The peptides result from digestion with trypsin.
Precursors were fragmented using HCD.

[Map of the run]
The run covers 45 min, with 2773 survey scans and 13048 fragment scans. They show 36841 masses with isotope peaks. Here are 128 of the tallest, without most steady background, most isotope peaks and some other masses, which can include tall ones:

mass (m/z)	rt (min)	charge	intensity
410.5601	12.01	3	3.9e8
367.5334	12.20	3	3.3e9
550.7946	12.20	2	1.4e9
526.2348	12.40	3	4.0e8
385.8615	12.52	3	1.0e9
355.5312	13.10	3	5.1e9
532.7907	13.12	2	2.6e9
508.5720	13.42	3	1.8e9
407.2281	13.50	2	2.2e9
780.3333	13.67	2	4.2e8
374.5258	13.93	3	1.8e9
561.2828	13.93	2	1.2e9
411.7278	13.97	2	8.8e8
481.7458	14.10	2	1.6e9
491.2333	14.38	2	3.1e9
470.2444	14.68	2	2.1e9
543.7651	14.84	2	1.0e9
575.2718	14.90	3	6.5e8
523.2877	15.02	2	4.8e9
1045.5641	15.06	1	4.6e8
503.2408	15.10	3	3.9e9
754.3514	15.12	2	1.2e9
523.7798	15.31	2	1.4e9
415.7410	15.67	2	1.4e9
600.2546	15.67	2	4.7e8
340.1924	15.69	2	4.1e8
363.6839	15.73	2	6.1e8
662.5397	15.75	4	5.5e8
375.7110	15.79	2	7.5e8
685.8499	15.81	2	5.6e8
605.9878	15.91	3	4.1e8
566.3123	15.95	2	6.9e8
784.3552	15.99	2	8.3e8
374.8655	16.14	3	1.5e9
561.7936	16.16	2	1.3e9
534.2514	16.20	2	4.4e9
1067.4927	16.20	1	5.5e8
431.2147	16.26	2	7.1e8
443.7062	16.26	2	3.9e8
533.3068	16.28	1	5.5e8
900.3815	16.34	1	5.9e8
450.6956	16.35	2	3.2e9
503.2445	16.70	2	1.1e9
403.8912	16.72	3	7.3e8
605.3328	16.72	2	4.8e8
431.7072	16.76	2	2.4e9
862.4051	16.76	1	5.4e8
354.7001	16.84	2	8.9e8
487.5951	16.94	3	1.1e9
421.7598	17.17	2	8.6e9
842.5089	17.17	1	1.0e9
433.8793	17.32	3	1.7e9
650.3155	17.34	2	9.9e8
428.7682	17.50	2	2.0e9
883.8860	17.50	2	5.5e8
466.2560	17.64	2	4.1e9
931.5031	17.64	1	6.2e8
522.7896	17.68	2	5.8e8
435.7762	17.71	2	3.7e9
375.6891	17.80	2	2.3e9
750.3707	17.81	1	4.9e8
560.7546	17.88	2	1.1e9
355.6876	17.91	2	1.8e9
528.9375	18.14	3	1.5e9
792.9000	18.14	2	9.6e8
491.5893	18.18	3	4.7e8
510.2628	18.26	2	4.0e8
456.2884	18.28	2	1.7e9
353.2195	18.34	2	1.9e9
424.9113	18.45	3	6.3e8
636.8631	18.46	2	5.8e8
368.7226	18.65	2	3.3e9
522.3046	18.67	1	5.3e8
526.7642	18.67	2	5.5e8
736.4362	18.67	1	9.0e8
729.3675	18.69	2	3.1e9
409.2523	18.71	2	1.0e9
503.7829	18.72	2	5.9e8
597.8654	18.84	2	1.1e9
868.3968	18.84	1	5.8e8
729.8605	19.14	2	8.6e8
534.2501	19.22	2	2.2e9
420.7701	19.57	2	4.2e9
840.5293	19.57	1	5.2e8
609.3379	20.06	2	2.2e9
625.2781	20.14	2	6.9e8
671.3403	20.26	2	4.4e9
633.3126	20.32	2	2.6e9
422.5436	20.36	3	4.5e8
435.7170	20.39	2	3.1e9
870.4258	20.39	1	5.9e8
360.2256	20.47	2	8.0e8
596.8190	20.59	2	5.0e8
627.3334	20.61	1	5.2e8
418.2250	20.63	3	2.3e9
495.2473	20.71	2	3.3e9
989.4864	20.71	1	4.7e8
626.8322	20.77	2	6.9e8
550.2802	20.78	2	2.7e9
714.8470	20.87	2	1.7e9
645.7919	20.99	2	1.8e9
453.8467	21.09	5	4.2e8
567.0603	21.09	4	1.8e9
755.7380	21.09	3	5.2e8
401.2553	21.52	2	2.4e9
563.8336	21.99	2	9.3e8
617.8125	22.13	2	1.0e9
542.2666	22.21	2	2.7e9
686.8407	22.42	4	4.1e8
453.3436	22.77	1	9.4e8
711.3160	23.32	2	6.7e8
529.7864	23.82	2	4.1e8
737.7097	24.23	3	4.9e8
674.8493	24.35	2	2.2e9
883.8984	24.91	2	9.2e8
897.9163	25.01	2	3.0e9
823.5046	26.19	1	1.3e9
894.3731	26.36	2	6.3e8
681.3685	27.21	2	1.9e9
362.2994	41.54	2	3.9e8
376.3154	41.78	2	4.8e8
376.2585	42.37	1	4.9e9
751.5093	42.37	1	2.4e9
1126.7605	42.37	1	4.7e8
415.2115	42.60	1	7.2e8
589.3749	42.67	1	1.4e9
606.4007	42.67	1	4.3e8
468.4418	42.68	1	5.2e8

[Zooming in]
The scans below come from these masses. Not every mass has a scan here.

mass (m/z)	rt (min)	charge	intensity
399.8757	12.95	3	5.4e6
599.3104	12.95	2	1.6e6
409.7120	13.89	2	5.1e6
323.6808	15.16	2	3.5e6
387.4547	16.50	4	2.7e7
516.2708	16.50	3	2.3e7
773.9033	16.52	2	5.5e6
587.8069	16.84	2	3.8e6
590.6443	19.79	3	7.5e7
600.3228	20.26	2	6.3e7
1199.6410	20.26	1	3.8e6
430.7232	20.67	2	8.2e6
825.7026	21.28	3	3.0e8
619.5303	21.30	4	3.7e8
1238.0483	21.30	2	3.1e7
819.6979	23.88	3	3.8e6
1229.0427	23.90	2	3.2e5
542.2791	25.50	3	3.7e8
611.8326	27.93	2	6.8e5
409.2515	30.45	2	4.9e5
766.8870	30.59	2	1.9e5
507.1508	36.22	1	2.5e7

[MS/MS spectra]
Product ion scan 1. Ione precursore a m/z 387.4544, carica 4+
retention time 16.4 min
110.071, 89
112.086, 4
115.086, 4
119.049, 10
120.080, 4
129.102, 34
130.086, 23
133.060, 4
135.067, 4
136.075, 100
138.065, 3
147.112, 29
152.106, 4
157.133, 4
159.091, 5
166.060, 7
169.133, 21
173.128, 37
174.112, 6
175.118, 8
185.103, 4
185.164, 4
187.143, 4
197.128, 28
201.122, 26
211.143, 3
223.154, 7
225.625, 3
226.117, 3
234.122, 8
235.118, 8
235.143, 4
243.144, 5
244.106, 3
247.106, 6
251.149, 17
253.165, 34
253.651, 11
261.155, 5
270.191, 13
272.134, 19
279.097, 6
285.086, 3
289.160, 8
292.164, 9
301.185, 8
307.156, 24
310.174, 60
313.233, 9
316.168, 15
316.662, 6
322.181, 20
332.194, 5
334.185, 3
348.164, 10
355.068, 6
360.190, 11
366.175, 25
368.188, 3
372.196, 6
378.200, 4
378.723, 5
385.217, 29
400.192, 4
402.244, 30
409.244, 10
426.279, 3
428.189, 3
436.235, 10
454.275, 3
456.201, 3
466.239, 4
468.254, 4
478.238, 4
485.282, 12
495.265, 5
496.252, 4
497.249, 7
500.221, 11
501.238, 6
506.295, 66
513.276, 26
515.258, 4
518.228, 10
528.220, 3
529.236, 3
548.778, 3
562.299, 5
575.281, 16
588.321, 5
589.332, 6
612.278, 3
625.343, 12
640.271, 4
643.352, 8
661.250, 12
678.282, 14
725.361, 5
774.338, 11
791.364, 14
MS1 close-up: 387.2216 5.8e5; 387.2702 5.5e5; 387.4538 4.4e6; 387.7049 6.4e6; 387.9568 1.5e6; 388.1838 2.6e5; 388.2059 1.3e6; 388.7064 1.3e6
Best match: LRDQYDLHPVYK
How sure: very strong
Peak annotations: 110.071 = Imm-H, 112.086 = Imm-R-NH3, 129.102 = y1-H2O+, 130.086 = y1-NH3+, 136.075 = Imm-Y, 147.112 = y1+, 169.133 = internal PV-CO, 197.128 = internal PV, 223.154 = internal LH-CO, 235.118 = internal HP, 251.149 = internal LH, 253.165 = b2-NH3+, 253.651 = y4++, 270.191 = b2+, 272.134 = internal RD, 279.097 = internal YD, 292.164 = y2-H2O+, 310.174 = y2+, 322.181 = y5++, 334.185 = internal HPV, 360.190 = internal PVY, 366.175 = internal DLH, 368.188 = b3-NH3+, 378.723 = y6++, 385.217 = b3+, 400.192 = internal RDQ, 409.244 = y3+, 436.235 = y7++, 485.282 = a4+, 495.265 = b4-H2O+, 496.252 = b4-NH3+, 497.249 = internal HPVY, 506.295 = y4+, 513.276 = b4+, 529.236 = internal YDLH, 643.352 = y5+, 774.338 = b6-NH3+, 791.364 = b6+

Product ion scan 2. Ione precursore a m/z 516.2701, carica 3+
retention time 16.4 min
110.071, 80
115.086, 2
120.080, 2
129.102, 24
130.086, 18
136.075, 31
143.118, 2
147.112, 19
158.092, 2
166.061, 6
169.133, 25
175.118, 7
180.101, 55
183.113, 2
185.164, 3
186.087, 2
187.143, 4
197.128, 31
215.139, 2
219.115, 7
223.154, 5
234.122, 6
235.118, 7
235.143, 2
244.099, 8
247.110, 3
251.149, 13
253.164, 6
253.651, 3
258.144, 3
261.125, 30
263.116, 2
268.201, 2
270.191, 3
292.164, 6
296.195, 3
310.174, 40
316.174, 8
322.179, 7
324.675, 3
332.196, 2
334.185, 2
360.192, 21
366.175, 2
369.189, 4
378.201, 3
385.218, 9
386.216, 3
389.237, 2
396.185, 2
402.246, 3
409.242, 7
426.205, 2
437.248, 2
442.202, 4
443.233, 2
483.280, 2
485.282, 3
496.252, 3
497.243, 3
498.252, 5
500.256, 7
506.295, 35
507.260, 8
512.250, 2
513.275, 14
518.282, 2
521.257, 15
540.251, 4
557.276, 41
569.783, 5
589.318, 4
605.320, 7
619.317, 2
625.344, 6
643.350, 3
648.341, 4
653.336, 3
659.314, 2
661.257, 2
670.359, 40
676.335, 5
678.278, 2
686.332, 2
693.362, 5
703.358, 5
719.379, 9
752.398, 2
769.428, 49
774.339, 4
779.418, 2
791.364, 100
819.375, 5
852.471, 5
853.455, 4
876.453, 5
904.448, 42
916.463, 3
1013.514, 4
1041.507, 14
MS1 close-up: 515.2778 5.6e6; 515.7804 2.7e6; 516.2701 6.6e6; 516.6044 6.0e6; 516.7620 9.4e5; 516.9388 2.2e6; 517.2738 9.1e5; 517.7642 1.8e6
The same neutral mass as scan 1, at another charge and at about the same time. Shared peaks include that scan's b6+, y1+, y2+, y3+, y4+, y4++, y5+ and y5++.
Best match: LRDQYDLHPVYK
How sure: very strong
Peak annotations: 110.071 = Imm-H, 129.102 = y1-H2O+, 130.086 = y1-NH3+, 136.075 = Imm-Y, 147.112 = y1+, 169.133 = internal PV-CO, 197.128 = internal PV, 223.154 = internal LH-CO, 235.118 = internal HP, 251.149 = internal LH, 253.164 = b2-NH3+, 253.651 = y4++, 270.191 = b2+, 292.164 = y2-H2O+, 310.174 = y2+, 322.179 = y5++, 334.185 = internal HPV, 366.175 = internal DLH, 385.218 = b3+, 396.185 = b6++, 409.242 = y3+, 485.282 = a4+, 496.252 = b4-NH3+, 506.295 = y4+, 512.250 = b8-H2O++, 513.275 = b4+, 521.257 = b8++, 569.783 = b9++, 619.317 = b10++, 643.350 = y5+, 648.341 = a5+, 659.314 = b5-NH3+, 676.335 = b5+, 774.339 = b6-NH3+, 791.364 = b6+, 853.455 = y7-H2O+, 876.453 = a7+, 904.448 = b7+, 1013.514 = a8+, 1041.507 = b8+
Further peaks fit a co-eluting peptide: IM(ox)VLGGGPNR/2 at m/z 515.28, with 175.118 = y1+, 261.125 = b2+, 360.192 = b3+, 443.233 = y4+, 500.256 = y5+, 557.276 = y6+, 670.359 = y7+, 769.428 = y8+, 916.463 = y9+

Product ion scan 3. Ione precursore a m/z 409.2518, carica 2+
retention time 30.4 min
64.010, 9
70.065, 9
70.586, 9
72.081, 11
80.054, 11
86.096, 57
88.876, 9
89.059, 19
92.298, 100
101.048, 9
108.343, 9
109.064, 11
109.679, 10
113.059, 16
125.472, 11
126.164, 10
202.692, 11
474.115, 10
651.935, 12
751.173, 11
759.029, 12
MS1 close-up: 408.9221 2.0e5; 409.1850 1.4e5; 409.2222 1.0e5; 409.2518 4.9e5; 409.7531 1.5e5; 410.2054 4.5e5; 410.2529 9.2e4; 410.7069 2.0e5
Best match: none found

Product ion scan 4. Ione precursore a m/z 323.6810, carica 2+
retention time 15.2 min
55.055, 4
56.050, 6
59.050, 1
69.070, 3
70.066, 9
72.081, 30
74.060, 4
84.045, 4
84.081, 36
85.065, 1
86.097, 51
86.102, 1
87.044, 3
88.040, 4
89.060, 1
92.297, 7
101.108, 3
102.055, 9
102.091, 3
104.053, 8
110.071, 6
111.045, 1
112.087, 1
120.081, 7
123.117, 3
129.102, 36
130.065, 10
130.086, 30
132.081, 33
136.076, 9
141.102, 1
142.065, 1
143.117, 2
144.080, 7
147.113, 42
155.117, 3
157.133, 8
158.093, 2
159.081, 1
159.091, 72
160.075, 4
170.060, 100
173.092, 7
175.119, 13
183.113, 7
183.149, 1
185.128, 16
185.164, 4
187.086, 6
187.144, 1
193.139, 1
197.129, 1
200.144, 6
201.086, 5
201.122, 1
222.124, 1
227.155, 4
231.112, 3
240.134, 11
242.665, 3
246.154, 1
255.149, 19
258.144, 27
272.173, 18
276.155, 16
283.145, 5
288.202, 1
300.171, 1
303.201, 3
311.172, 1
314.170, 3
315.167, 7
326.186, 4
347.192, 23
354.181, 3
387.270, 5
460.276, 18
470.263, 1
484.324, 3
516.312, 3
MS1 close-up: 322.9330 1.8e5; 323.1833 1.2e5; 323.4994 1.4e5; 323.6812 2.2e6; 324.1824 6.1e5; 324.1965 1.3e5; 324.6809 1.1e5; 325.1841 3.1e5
Best match: no peptide assigned

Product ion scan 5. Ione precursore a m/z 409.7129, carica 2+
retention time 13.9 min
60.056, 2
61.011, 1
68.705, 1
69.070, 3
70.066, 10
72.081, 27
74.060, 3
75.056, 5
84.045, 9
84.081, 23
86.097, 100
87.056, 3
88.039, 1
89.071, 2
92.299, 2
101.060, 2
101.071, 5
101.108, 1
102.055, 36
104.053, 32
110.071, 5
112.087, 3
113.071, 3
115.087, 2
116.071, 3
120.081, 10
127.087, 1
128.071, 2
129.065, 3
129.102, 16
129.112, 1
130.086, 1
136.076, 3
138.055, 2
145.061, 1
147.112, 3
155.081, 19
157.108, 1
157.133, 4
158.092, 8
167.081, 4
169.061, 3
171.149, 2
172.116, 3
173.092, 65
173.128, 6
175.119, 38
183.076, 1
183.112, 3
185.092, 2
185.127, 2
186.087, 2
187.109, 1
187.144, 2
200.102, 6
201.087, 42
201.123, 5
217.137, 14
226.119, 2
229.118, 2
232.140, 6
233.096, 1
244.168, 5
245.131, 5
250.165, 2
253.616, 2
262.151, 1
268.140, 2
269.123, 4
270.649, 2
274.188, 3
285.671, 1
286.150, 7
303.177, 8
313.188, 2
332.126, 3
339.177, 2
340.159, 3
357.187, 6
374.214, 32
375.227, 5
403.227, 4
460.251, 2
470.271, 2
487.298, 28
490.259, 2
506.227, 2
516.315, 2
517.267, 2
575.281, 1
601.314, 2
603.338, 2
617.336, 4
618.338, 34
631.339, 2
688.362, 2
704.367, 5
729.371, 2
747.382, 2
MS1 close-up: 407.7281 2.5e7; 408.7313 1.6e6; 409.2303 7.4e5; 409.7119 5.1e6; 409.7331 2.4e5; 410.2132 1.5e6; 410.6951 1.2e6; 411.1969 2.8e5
Best match: AEMLAQR
How sure: very strong
Peak annotations: 84.045 = Imm-E-H2O, 86.097 = Imm-L/I, 101.071 = Imm-Q, 102.055 = Imm-E, 104.053 = Imm-M, 112.087 = Imm-R-NH3, 129.112 = Imm-R, 157.108 = y1-H2O+, 157.133 = internal LA-CO, 158.092 = y1-NH3+, 173.092 = a2+, 175.119 = y1+, 183.076 = b2-H2O+, 185.127 = internal LA, 200.102 = internal AQ, 201.087 = b2+, 217.137 = internal ML-CO, 245.131 = internal ML, 286.150 = y2-NH3+, 303.177 = y2+, 313.188 = internal LAQ, 332.126 = b3+, 357.187 = y3-NH3+, 374.214 = y3+, 470.271 = y4-NH3+, 487.298 = y4+, 601.314 = y5-NH3+, 618.338 = y5+, 729.371 = y6-H2O+, 747.382 = y6+

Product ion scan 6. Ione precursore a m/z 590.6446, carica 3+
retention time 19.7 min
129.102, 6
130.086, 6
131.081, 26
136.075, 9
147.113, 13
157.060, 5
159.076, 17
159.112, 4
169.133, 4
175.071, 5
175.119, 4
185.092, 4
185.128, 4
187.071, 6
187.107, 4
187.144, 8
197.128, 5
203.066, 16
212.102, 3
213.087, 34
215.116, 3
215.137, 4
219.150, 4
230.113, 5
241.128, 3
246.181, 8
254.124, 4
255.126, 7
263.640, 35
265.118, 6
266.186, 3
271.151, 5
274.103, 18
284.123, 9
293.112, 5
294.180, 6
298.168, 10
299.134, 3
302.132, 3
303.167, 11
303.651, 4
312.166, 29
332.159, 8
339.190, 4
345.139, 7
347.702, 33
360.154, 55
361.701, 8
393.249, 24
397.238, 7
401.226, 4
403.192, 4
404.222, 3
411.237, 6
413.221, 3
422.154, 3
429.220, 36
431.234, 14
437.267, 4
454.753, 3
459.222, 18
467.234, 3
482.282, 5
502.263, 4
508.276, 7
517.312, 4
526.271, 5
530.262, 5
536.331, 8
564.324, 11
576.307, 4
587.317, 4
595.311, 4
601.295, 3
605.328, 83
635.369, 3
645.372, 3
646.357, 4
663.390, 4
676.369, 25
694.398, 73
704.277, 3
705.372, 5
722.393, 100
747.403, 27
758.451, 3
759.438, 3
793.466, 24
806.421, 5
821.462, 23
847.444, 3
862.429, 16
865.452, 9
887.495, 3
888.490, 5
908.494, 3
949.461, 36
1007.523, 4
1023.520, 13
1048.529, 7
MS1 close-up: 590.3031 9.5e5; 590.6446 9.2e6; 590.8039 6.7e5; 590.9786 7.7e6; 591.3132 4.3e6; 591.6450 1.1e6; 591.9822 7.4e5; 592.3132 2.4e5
Best match: none found
Part of the spectrum fits: YEELQITAGR/2 at m/z 590.30, with 175.119 = y1+, 293.112 = b2+, 422.154 = b3+, 517.312 = y5+, 645.372 = y6+, 758.451 = y7+, 887.495 = y8+

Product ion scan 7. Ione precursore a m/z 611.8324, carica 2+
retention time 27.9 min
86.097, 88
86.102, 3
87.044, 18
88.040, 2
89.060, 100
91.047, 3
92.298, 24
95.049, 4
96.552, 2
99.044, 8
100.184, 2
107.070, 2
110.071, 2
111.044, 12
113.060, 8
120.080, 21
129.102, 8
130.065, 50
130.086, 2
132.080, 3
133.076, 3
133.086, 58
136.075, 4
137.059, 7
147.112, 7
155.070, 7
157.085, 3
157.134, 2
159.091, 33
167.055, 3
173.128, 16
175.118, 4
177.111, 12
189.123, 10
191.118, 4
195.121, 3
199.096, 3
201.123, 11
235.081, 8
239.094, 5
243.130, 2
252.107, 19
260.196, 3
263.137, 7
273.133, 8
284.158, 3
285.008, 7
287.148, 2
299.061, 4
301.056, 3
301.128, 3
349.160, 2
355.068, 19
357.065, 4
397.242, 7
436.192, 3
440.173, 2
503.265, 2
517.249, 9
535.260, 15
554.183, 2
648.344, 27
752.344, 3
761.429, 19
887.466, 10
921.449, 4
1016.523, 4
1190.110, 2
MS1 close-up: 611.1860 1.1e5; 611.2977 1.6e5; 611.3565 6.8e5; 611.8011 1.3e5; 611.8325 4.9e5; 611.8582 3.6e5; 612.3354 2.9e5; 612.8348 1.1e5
Best match: NHPSVIIWSLG
How sure: very strong
Peak annotations: 86.097 = Imm-L/I, 110.071 = Imm-H, 159.091 = Imm-W, 189.123 = y2+, 235.081 = b2-NH3+, 252.107 = b2+, 284.158 = internal PSV, 349.160 = b3+, 397.242 = internal PSVI, 436.192 = b4+, 517.249 = b5-H2O+, 535.260 = b5+, 648.344 = b6+, 761.429 = b7+, 1016.523 = b9-H2O+

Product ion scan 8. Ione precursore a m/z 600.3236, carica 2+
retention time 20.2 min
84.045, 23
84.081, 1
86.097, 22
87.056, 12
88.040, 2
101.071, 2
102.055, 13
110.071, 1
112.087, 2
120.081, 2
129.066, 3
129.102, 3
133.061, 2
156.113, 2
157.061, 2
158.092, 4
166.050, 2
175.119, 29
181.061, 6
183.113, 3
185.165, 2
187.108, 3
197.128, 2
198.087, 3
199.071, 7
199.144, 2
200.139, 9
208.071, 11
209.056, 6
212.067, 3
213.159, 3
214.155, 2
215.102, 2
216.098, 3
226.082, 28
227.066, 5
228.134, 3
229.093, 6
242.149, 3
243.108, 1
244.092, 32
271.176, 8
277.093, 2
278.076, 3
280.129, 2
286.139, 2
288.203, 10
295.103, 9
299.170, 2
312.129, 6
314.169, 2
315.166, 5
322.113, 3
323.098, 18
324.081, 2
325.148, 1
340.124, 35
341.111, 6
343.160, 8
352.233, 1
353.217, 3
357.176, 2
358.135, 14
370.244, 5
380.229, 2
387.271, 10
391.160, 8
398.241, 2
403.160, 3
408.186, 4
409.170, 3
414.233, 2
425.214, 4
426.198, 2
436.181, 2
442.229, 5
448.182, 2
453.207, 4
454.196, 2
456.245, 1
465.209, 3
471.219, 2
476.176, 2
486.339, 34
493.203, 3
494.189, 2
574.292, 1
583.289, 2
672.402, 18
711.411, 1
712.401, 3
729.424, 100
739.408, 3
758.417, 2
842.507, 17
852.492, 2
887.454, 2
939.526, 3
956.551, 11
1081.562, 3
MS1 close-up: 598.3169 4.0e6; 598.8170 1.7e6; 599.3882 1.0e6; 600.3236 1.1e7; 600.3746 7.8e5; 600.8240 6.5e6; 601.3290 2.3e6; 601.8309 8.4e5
Best match: ENNLGADVVLR
How sure: very strong
Peak annotations: 84.045 = Imm-E-H2O, 86.097 = Imm-L/I, 87.056 = Imm-N, 88.040 = Imm-D, 101.071 = internal GA-CO, 102.055 = a1+, 112.087 = Imm-R-NH3, 129.066 = internal GA, 158.092 = y1-NH3+, 175.119 = y1+, 185.165 = internal VL-CO, 187.108 = internal DV-CO, 199.144 = internal VV, 200.139 = internal NL-CO, 213.159 = internal VL, 215.102 = internal DV, 216.098 = a2+, 226.082 = b2-H2O+, 227.066 = b2-NH3+, 228.134 = internal NL, 229.093 = internal NN, 242.149 = internal LGA, 244.092 = b2+, 271.176 = y2-NH3+, 286.139 = internal ADV, 288.203 = y2+, 314.169 = internal DVV, 340.124 = b3-H2O+, 341.111 = b3-NH3+, 343.160 = internal GADV, 357.176 = internal LGAD, 358.135 = b3+, 370.244 = y3-NH3+, 387.271 = y3+, 453.207 = b4-H2O+, 454.196 = b4-NH3+, 471.219 = b4+, 486.339 = y4+, 672.402 = y6+, 711.411 = y7-H2O+, 712.401 = y7-NH3+, 729.424 = y7+, 842.507 = y8+, 939.526 = y9-NH3+, 956.551 = y9+

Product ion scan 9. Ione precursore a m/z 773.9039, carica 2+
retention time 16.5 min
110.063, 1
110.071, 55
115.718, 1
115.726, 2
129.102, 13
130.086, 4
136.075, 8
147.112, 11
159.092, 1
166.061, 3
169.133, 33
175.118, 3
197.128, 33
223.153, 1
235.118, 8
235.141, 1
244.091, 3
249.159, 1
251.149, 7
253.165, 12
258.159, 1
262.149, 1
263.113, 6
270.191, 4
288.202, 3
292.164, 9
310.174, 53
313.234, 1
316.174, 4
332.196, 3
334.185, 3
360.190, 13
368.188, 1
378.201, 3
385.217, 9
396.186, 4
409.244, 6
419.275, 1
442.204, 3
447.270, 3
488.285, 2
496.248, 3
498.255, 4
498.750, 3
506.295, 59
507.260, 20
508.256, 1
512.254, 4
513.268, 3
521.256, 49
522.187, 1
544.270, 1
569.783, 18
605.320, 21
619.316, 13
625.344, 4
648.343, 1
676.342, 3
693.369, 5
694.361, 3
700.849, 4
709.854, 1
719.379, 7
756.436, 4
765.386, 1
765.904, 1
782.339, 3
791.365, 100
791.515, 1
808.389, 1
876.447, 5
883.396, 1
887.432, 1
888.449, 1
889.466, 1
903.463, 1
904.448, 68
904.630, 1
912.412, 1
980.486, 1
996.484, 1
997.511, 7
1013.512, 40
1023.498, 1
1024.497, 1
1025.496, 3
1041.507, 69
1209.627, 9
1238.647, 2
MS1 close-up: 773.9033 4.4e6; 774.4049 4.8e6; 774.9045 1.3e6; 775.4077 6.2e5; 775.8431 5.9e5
Same neutral mass as scan 1, in a different charge state and at about the same time. Recurring here: scan 1's b2+, b3+, b6+, y1+, y2+, y3+ and y4+.
Best match: LRDQYDLHPVYK
How sure: very strong
Peak annotations: 110.071 = Imm-H, 129.102 = y1-H2O+, 130.086 = y1-NH3+, 136.075 = Imm-Y, 147.112 = y1+, 169.133 = internal PV-CO, 197.128 = internal PV, 223.153 = internal LH-CO, 235.118 = internal HP, 244.091 = internal DQ, 251.149 = internal LH, 253.165 = b2-NH3+, 270.191 = b2+, 292.164 = y2-H2O+, 310.174 = y2+, 334.185 = internal HPV, 360.190 = internal PVY, 368.188 = b3-NH3+, 385.217 = b3+, 396.186 = b6++, 409.244 = y3+, 447.270 = internal LHPV, 488.285 = y4-H2O+, 496.248 = b4-NH3+, 506.295 = y4+, 512.254 = b8-H2O++, 521.256 = b8++, 569.783 = b9++, 619.316 = b10++, 648.343 = a5+, 676.342 = b5+, 700.849 = b11++, 756.436 = y6+, 765.386 = parent-NH3++, 791.365 = b6+, 904.448 = b7+, 1013.512 = a8+, 1023.498 = b8-H2O+, 1041.507 = b8+

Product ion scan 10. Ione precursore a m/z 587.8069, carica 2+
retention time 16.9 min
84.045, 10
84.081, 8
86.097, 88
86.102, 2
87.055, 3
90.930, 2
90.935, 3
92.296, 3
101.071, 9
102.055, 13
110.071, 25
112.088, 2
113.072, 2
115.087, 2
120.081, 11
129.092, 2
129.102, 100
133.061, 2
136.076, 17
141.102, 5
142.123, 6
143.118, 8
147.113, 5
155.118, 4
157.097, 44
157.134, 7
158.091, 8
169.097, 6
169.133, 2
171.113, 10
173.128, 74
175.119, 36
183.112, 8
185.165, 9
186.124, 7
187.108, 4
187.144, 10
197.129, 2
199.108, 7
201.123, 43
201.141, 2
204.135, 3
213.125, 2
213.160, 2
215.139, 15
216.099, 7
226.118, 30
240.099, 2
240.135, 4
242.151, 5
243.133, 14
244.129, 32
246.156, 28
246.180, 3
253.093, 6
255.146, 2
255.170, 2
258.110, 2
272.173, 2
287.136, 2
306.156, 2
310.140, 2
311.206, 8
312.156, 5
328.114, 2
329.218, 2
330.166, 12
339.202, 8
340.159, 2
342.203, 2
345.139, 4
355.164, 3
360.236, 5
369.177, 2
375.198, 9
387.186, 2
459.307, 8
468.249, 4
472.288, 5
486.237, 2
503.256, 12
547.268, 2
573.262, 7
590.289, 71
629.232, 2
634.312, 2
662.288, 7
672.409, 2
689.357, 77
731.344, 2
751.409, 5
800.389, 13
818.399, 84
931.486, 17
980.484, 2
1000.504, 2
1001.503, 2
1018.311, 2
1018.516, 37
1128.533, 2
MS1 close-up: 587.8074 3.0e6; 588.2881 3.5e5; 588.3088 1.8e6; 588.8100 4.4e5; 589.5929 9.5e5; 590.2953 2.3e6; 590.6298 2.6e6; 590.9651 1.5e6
Best match: GVSLEVSQEAR
How sure: very strong
Peak annotations: 84.045 = Imm-E-H2O, 86.097 = Imm-L/I, 101.071 = Imm-Q, 102.055 = Imm-E, 112.088 = Imm-R-NH3, 129.102 = a2+, 157.097 = b2+, 158.091 = y1-NH3+, 169.097 = internal VS-H2O, 173.128 = internal SL-CO, 175.119 = y1+, 183.112 = internal SL-H2O, 187.108 = internal VS, 201.123 = internal SL, 216.099 = internal SQ, 226.118 = b3-H2O+, 240.099 = internal QE-H2O, 243.133 = internal LE, 244.129 = b3+, 246.156 = y2+, 258.110 = internal QE, 287.136 = y5-NH3++, 312.156 = internal SLE-H2O, 330.166 = internal SLE, 339.202 = b4-H2O+, 342.203 = internal LEV, 345.139 = internal SQE, 375.198 = y3+, 468.249 = b5-H2O+, 503.256 = y4+, 573.262 = y5-NH3+, 590.289 = y5+, 689.357 = y6+, 800.389 = y7-H2O+, 818.399 = y7+, 931.486 = y8+, 1018.516 = y9+
Further peaks fit a co-eluting peptide: ITPAHDFNDYEVGKR/3 at m/z 587.96, with 215.139 = b2+, 360.236 = y3+, 459.307 = y4+, 751.409 = y6+, 980.484 = y8+

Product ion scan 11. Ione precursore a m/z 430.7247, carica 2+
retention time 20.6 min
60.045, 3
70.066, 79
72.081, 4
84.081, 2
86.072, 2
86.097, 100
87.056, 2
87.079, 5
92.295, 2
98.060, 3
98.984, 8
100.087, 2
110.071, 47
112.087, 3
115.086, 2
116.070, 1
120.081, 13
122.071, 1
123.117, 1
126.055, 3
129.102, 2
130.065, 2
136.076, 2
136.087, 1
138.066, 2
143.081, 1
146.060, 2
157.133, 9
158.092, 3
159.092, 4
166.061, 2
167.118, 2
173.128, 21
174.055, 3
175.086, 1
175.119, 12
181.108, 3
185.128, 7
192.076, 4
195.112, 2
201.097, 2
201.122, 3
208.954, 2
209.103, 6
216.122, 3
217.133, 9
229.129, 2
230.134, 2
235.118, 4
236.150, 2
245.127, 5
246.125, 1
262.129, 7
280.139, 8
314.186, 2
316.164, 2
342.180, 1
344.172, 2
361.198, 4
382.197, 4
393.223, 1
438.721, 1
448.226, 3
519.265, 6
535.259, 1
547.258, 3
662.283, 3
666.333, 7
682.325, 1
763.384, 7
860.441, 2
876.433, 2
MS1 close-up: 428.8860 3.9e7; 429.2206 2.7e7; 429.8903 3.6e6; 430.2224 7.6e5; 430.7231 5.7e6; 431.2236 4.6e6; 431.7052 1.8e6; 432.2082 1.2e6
Best match: PPFASWR
How sure: strong
Peak annotations: 60.045 = Imm-S, 70.066 = Imm-P, 112.087 = Imm-R-NH3, 120.081 = Imm-F, 158.092 = y1-NH3+, 159.092 = Imm-W, 167.118 = a2+, 175.119 = y1+, 195.112 = b2+, 314.186 = a3+, 316.164 = internal PFA, 342.180 = b3+, 344.172 = y2-NH3+, 361.198 = y2+, 382.197 = y6++, 448.226 = y3+, 519.265 = y4+, 666.333 = y5+, 763.384 = y6+, 860.441 = parent+

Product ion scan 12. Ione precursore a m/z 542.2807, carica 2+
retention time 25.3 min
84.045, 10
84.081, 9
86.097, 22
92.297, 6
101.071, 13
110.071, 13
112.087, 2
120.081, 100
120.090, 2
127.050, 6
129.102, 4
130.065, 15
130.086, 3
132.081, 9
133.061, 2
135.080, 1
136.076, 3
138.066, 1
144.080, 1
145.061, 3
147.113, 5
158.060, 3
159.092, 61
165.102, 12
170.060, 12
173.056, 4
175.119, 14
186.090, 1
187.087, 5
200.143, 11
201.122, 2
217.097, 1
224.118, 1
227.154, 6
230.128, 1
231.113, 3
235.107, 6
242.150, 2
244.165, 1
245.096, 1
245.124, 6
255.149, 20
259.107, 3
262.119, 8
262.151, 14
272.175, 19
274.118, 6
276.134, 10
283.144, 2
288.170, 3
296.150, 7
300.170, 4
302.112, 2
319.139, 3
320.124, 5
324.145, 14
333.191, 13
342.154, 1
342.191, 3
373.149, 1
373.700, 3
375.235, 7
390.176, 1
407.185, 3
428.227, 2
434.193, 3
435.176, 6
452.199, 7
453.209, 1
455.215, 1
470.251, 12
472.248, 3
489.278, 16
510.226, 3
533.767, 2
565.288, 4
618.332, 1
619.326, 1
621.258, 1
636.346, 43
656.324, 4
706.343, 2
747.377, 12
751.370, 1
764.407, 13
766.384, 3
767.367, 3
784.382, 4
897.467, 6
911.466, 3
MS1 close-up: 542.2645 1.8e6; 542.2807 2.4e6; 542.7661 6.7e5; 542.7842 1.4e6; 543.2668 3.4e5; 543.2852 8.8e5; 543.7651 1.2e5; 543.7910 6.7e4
Best match: WLQWHWK
How sure: very strong
Peak annotations: 84.045 = Imm-Q-NH3, 84.081 = Imm-K-NH3, 86.097 = Imm-L/I, 101.071 = Imm-Q, 110.071 = Imm-H, 129.102 = y1-H2O+, 130.086 = y1-NH3+, 147.113 = y1+, 159.092 = Imm-W, 272.175 = a2+, 300.170 = b2+, 333.191 = y2+, 428.227 = b3+, 470.251 = y3+, 510.226 = internal WHW, 533.767 = parent-NH3++, 565.288 = internal LQWH, 656.324 = y4+, 751.370 = b5+, 767.367 = y5-NH3+, 784.382 = y5+, 897.467 = y6+
Further peaks fit a co-eluting peptide: GDFQFNISR/2 at m/z 542.26, with 173.056 = b2+, 175.119 = y1+, 262.151 = y2+, 320.124 = b3+, 375.235 = y3+, 489.278 = y4+, 636.346 = y5+, 764.407 = y6+, 911.466 = y7+

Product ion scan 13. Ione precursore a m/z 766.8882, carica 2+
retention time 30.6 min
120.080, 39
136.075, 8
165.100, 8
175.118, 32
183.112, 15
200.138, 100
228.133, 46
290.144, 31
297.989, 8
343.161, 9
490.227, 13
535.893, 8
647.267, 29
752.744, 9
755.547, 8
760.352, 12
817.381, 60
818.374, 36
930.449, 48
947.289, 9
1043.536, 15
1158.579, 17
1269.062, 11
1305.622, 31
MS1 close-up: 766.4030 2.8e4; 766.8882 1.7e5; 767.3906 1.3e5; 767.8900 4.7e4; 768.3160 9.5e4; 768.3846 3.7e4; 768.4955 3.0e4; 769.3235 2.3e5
Best match: NLFDIIGINQDDR
How sure: very strong
Peak annotations: 120.080 = Imm-F, 175.118 = y1+, 200.138 = a2+, 228.133 = b2+, 290.144 = y2+, 490.227 = b4+, 647.267 = y5+, 760.352 = y6+, 817.381 = y7+, 930.449 = y8+, 1043.536 = y9+, 1158.579 = y10+, 1305.622 = y11+

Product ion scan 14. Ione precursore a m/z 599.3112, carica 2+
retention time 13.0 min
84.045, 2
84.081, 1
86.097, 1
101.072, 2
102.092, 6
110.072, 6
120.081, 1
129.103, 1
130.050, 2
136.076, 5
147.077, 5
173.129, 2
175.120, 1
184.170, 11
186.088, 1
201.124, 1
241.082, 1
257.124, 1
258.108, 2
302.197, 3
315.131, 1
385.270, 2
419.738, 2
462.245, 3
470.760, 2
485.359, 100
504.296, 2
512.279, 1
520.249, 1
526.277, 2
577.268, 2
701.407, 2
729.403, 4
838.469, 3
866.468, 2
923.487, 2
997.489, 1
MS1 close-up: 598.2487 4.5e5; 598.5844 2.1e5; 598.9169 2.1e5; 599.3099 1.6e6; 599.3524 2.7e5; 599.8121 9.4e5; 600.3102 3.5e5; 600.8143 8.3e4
Best match: VTFRPQHGQQ
How sure: very strong
Peak annotations: 84.045 = Imm-Q-NH3, 101.072 = Imm-Q, 110.072 = Imm-H, 120.081 = Imm-F, 130.050 = y1-NH3+, 147.077 = y1+, 173.129 = a2+, 201.124 = b2+, 257.124 = y2-H2O+, 258.108 = y2-NH3+, 315.131 = y3-NH3+, 462.245 = b8++, 504.296 = b4+, 526.277 = b9++, 701.407 = a6+, 729.403 = b6+, 838.469 = a7+, 866.468 = b7+, 923.487 = b8+, 997.489 = y8+

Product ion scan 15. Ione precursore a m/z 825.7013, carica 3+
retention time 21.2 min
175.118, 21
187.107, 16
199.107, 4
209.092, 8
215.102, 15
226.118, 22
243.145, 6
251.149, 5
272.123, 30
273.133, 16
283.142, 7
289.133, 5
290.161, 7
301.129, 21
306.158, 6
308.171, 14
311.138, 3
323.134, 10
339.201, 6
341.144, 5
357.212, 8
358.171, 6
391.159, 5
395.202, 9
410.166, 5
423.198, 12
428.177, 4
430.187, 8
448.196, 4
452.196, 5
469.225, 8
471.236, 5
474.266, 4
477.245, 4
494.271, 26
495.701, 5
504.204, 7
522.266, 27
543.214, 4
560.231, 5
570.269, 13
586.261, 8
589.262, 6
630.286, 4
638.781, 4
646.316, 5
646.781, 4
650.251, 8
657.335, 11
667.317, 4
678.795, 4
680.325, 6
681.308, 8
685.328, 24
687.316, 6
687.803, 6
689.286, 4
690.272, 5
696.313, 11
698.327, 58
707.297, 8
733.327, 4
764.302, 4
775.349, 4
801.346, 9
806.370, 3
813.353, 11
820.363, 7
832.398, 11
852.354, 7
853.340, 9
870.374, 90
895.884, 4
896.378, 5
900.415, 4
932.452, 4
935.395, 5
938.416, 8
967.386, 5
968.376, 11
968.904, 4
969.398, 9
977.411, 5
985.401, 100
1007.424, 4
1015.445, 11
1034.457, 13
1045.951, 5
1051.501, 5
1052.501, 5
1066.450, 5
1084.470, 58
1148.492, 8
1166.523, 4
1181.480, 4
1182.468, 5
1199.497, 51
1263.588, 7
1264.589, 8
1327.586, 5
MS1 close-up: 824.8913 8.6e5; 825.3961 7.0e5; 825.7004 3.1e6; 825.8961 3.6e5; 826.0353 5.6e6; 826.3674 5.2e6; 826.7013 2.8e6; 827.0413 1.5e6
Best match: VDGLHYFSDNKDVDGDQTYMR
How sure: very strong
Peak annotations: 175.118 = y1+, 187.107 = a2+, 215.102 = b2+, 243.145 = internal NK, 251.149 = internal LH, 272.123 = b3+, 273.133 = internal HY-CO, 283.142 = internal YF-CO, 289.133 = y2-NH3+, 301.129 = internal HY, 306.158 = y2+, 308.171 = internal GLH, 311.138 = internal YF, 358.171 = internal DNK, 423.198 = internal DGLH, 448.196 = internal HYF, 452.196 = y3-NH3+, 469.225 = y3+, 471.236 = internal GLHY, 494.271 = a5+, 522.266 = b5+, 570.269 = y4+, 630.286 = b11-NH3++, 657.335 = a6+, 667.317 = b6-H2O+, 685.328 = b6+, 687.803 = b12-NH3++, 696.313 = b12++, 698.327 = y5+, 813.353 = y6+, 832.398 = b7+, 853.340 = y7-NH3+, 870.374 = y7+, 895.884 = y15++, 896.378 = y15++ isotope, 967.386 = y8-H2O+, 968.376 = y8-NH3+, 968.904 = y16-NH3++, 977.411 = y16++, 985.401 = y8+, 1034.457 = b9+, 1045.951 = y17++, 1066.450 = y9-H2O+, 1084.470 = y9+, 1148.492 = b10+, 1181.480 = y10-H2O+, 1182.468 = y10-NH3+, 1199.497 = y10+, 1327.586 = y11+

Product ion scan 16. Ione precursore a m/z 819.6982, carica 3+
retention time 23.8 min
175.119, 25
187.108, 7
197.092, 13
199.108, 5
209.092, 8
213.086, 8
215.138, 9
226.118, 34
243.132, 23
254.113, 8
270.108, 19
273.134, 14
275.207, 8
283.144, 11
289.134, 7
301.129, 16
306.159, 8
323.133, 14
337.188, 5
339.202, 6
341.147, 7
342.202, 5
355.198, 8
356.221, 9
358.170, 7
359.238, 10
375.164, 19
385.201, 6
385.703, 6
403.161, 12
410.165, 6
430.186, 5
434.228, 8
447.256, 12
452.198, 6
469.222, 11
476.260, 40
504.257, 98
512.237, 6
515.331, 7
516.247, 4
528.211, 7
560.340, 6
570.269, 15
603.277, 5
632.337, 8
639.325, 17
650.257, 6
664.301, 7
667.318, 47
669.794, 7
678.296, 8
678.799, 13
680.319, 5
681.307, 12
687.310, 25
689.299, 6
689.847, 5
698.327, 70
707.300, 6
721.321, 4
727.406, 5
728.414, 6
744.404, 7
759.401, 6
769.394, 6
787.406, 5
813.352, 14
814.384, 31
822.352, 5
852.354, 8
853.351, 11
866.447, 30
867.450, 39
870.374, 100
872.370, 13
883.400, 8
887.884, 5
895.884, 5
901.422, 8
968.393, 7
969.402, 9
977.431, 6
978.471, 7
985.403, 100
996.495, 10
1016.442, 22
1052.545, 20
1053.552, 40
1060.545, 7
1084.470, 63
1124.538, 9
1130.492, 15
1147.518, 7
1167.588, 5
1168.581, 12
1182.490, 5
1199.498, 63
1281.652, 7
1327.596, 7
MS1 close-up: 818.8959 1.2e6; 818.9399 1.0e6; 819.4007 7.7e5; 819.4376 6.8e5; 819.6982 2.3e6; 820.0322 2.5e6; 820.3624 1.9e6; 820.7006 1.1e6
Against scan 15, the neutral mass is about 18.01 Da lighter. Shared peaks include that scan's y5+, y6+, y7+, y8+, y9+, y10+, y11+ and y15++. Shifted by that mass: that scan's b2+ to 197.092, b3+ to 254.113, b5+ to 504.257, b6+ to 667.318, b7+ to 814.384.
Best match: VD(-h2o)GLHYFSDNKDVDGDQTYMR
How sure: strong
Peak annotations: 175.119 = y1+, 197.092 = b2+, 226.118 = a3+, 254.113 = b3+, 273.134 = internal HY-CO, 289.134 = y2-NH3+, 301.129 = internal HY, 306.159 = y2+, 358.170 = internal DNK, 452.198 = y3-NH3+, 469.222 = y3+, 476.260 = a5+, 504.257 = b5+, 570.269 = y4+, 639.325 = a6+, 664.301 = y11++, 667.318 = b6+, 678.296 = b12-H2O++, 678.799 = b12-NH3++, 680.319 = y5-H2O+, 681.307 = y5-NH3+, 687.310 = b12++, 698.327 = y5+, 721.321 = y12++, 813.352 = y6+, 814.384 = b7+, 822.352 = y14++, 853.351 = y7-NH3+, 870.374 = y7+, 883.400 = b8-H2O+, 895.884 = y15++, 901.422 = b8+, 985.403 = y8+, 1016.442 = b9+, 1084.470 = y9+, 1130.492 = b10+, 1199.498 = y10+, 1327.596 = y11+

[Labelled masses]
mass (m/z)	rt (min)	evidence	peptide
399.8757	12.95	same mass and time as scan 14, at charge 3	VTFRPQHGQQ
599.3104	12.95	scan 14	VTFRPQHGQQ
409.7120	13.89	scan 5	AEMLAQR
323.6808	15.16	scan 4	unassigned
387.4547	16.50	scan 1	LRDQYDLHPVYK
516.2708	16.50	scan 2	LRDQYDLHPVYK
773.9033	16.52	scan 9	LRDQYDLHPVYK
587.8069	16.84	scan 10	GVSLEVSQEAR
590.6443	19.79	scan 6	unassigned
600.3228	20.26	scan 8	ENNLGADVVLR
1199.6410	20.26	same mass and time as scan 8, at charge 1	ENNLGADVVLR
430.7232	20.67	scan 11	PPFASWR
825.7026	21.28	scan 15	VDGLHYFSDNKDVDGDQTYMR
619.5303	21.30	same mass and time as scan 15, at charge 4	VDGLHYFSDNKDVDGDQTYMR
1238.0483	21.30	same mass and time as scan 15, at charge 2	VDGLHYFSDNKDVDGDQTYMR
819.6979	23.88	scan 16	VD(-h2o)GLHYFSDNKDVDGDQTYMR
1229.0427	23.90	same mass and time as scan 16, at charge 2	VD(-h2o)GLHYFSDNKDVDGDQTYMR
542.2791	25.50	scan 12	WLQWHWK
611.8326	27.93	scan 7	NHPSVIIWSLG
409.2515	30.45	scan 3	unassigned
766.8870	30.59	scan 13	NLFDIIGINQDDR
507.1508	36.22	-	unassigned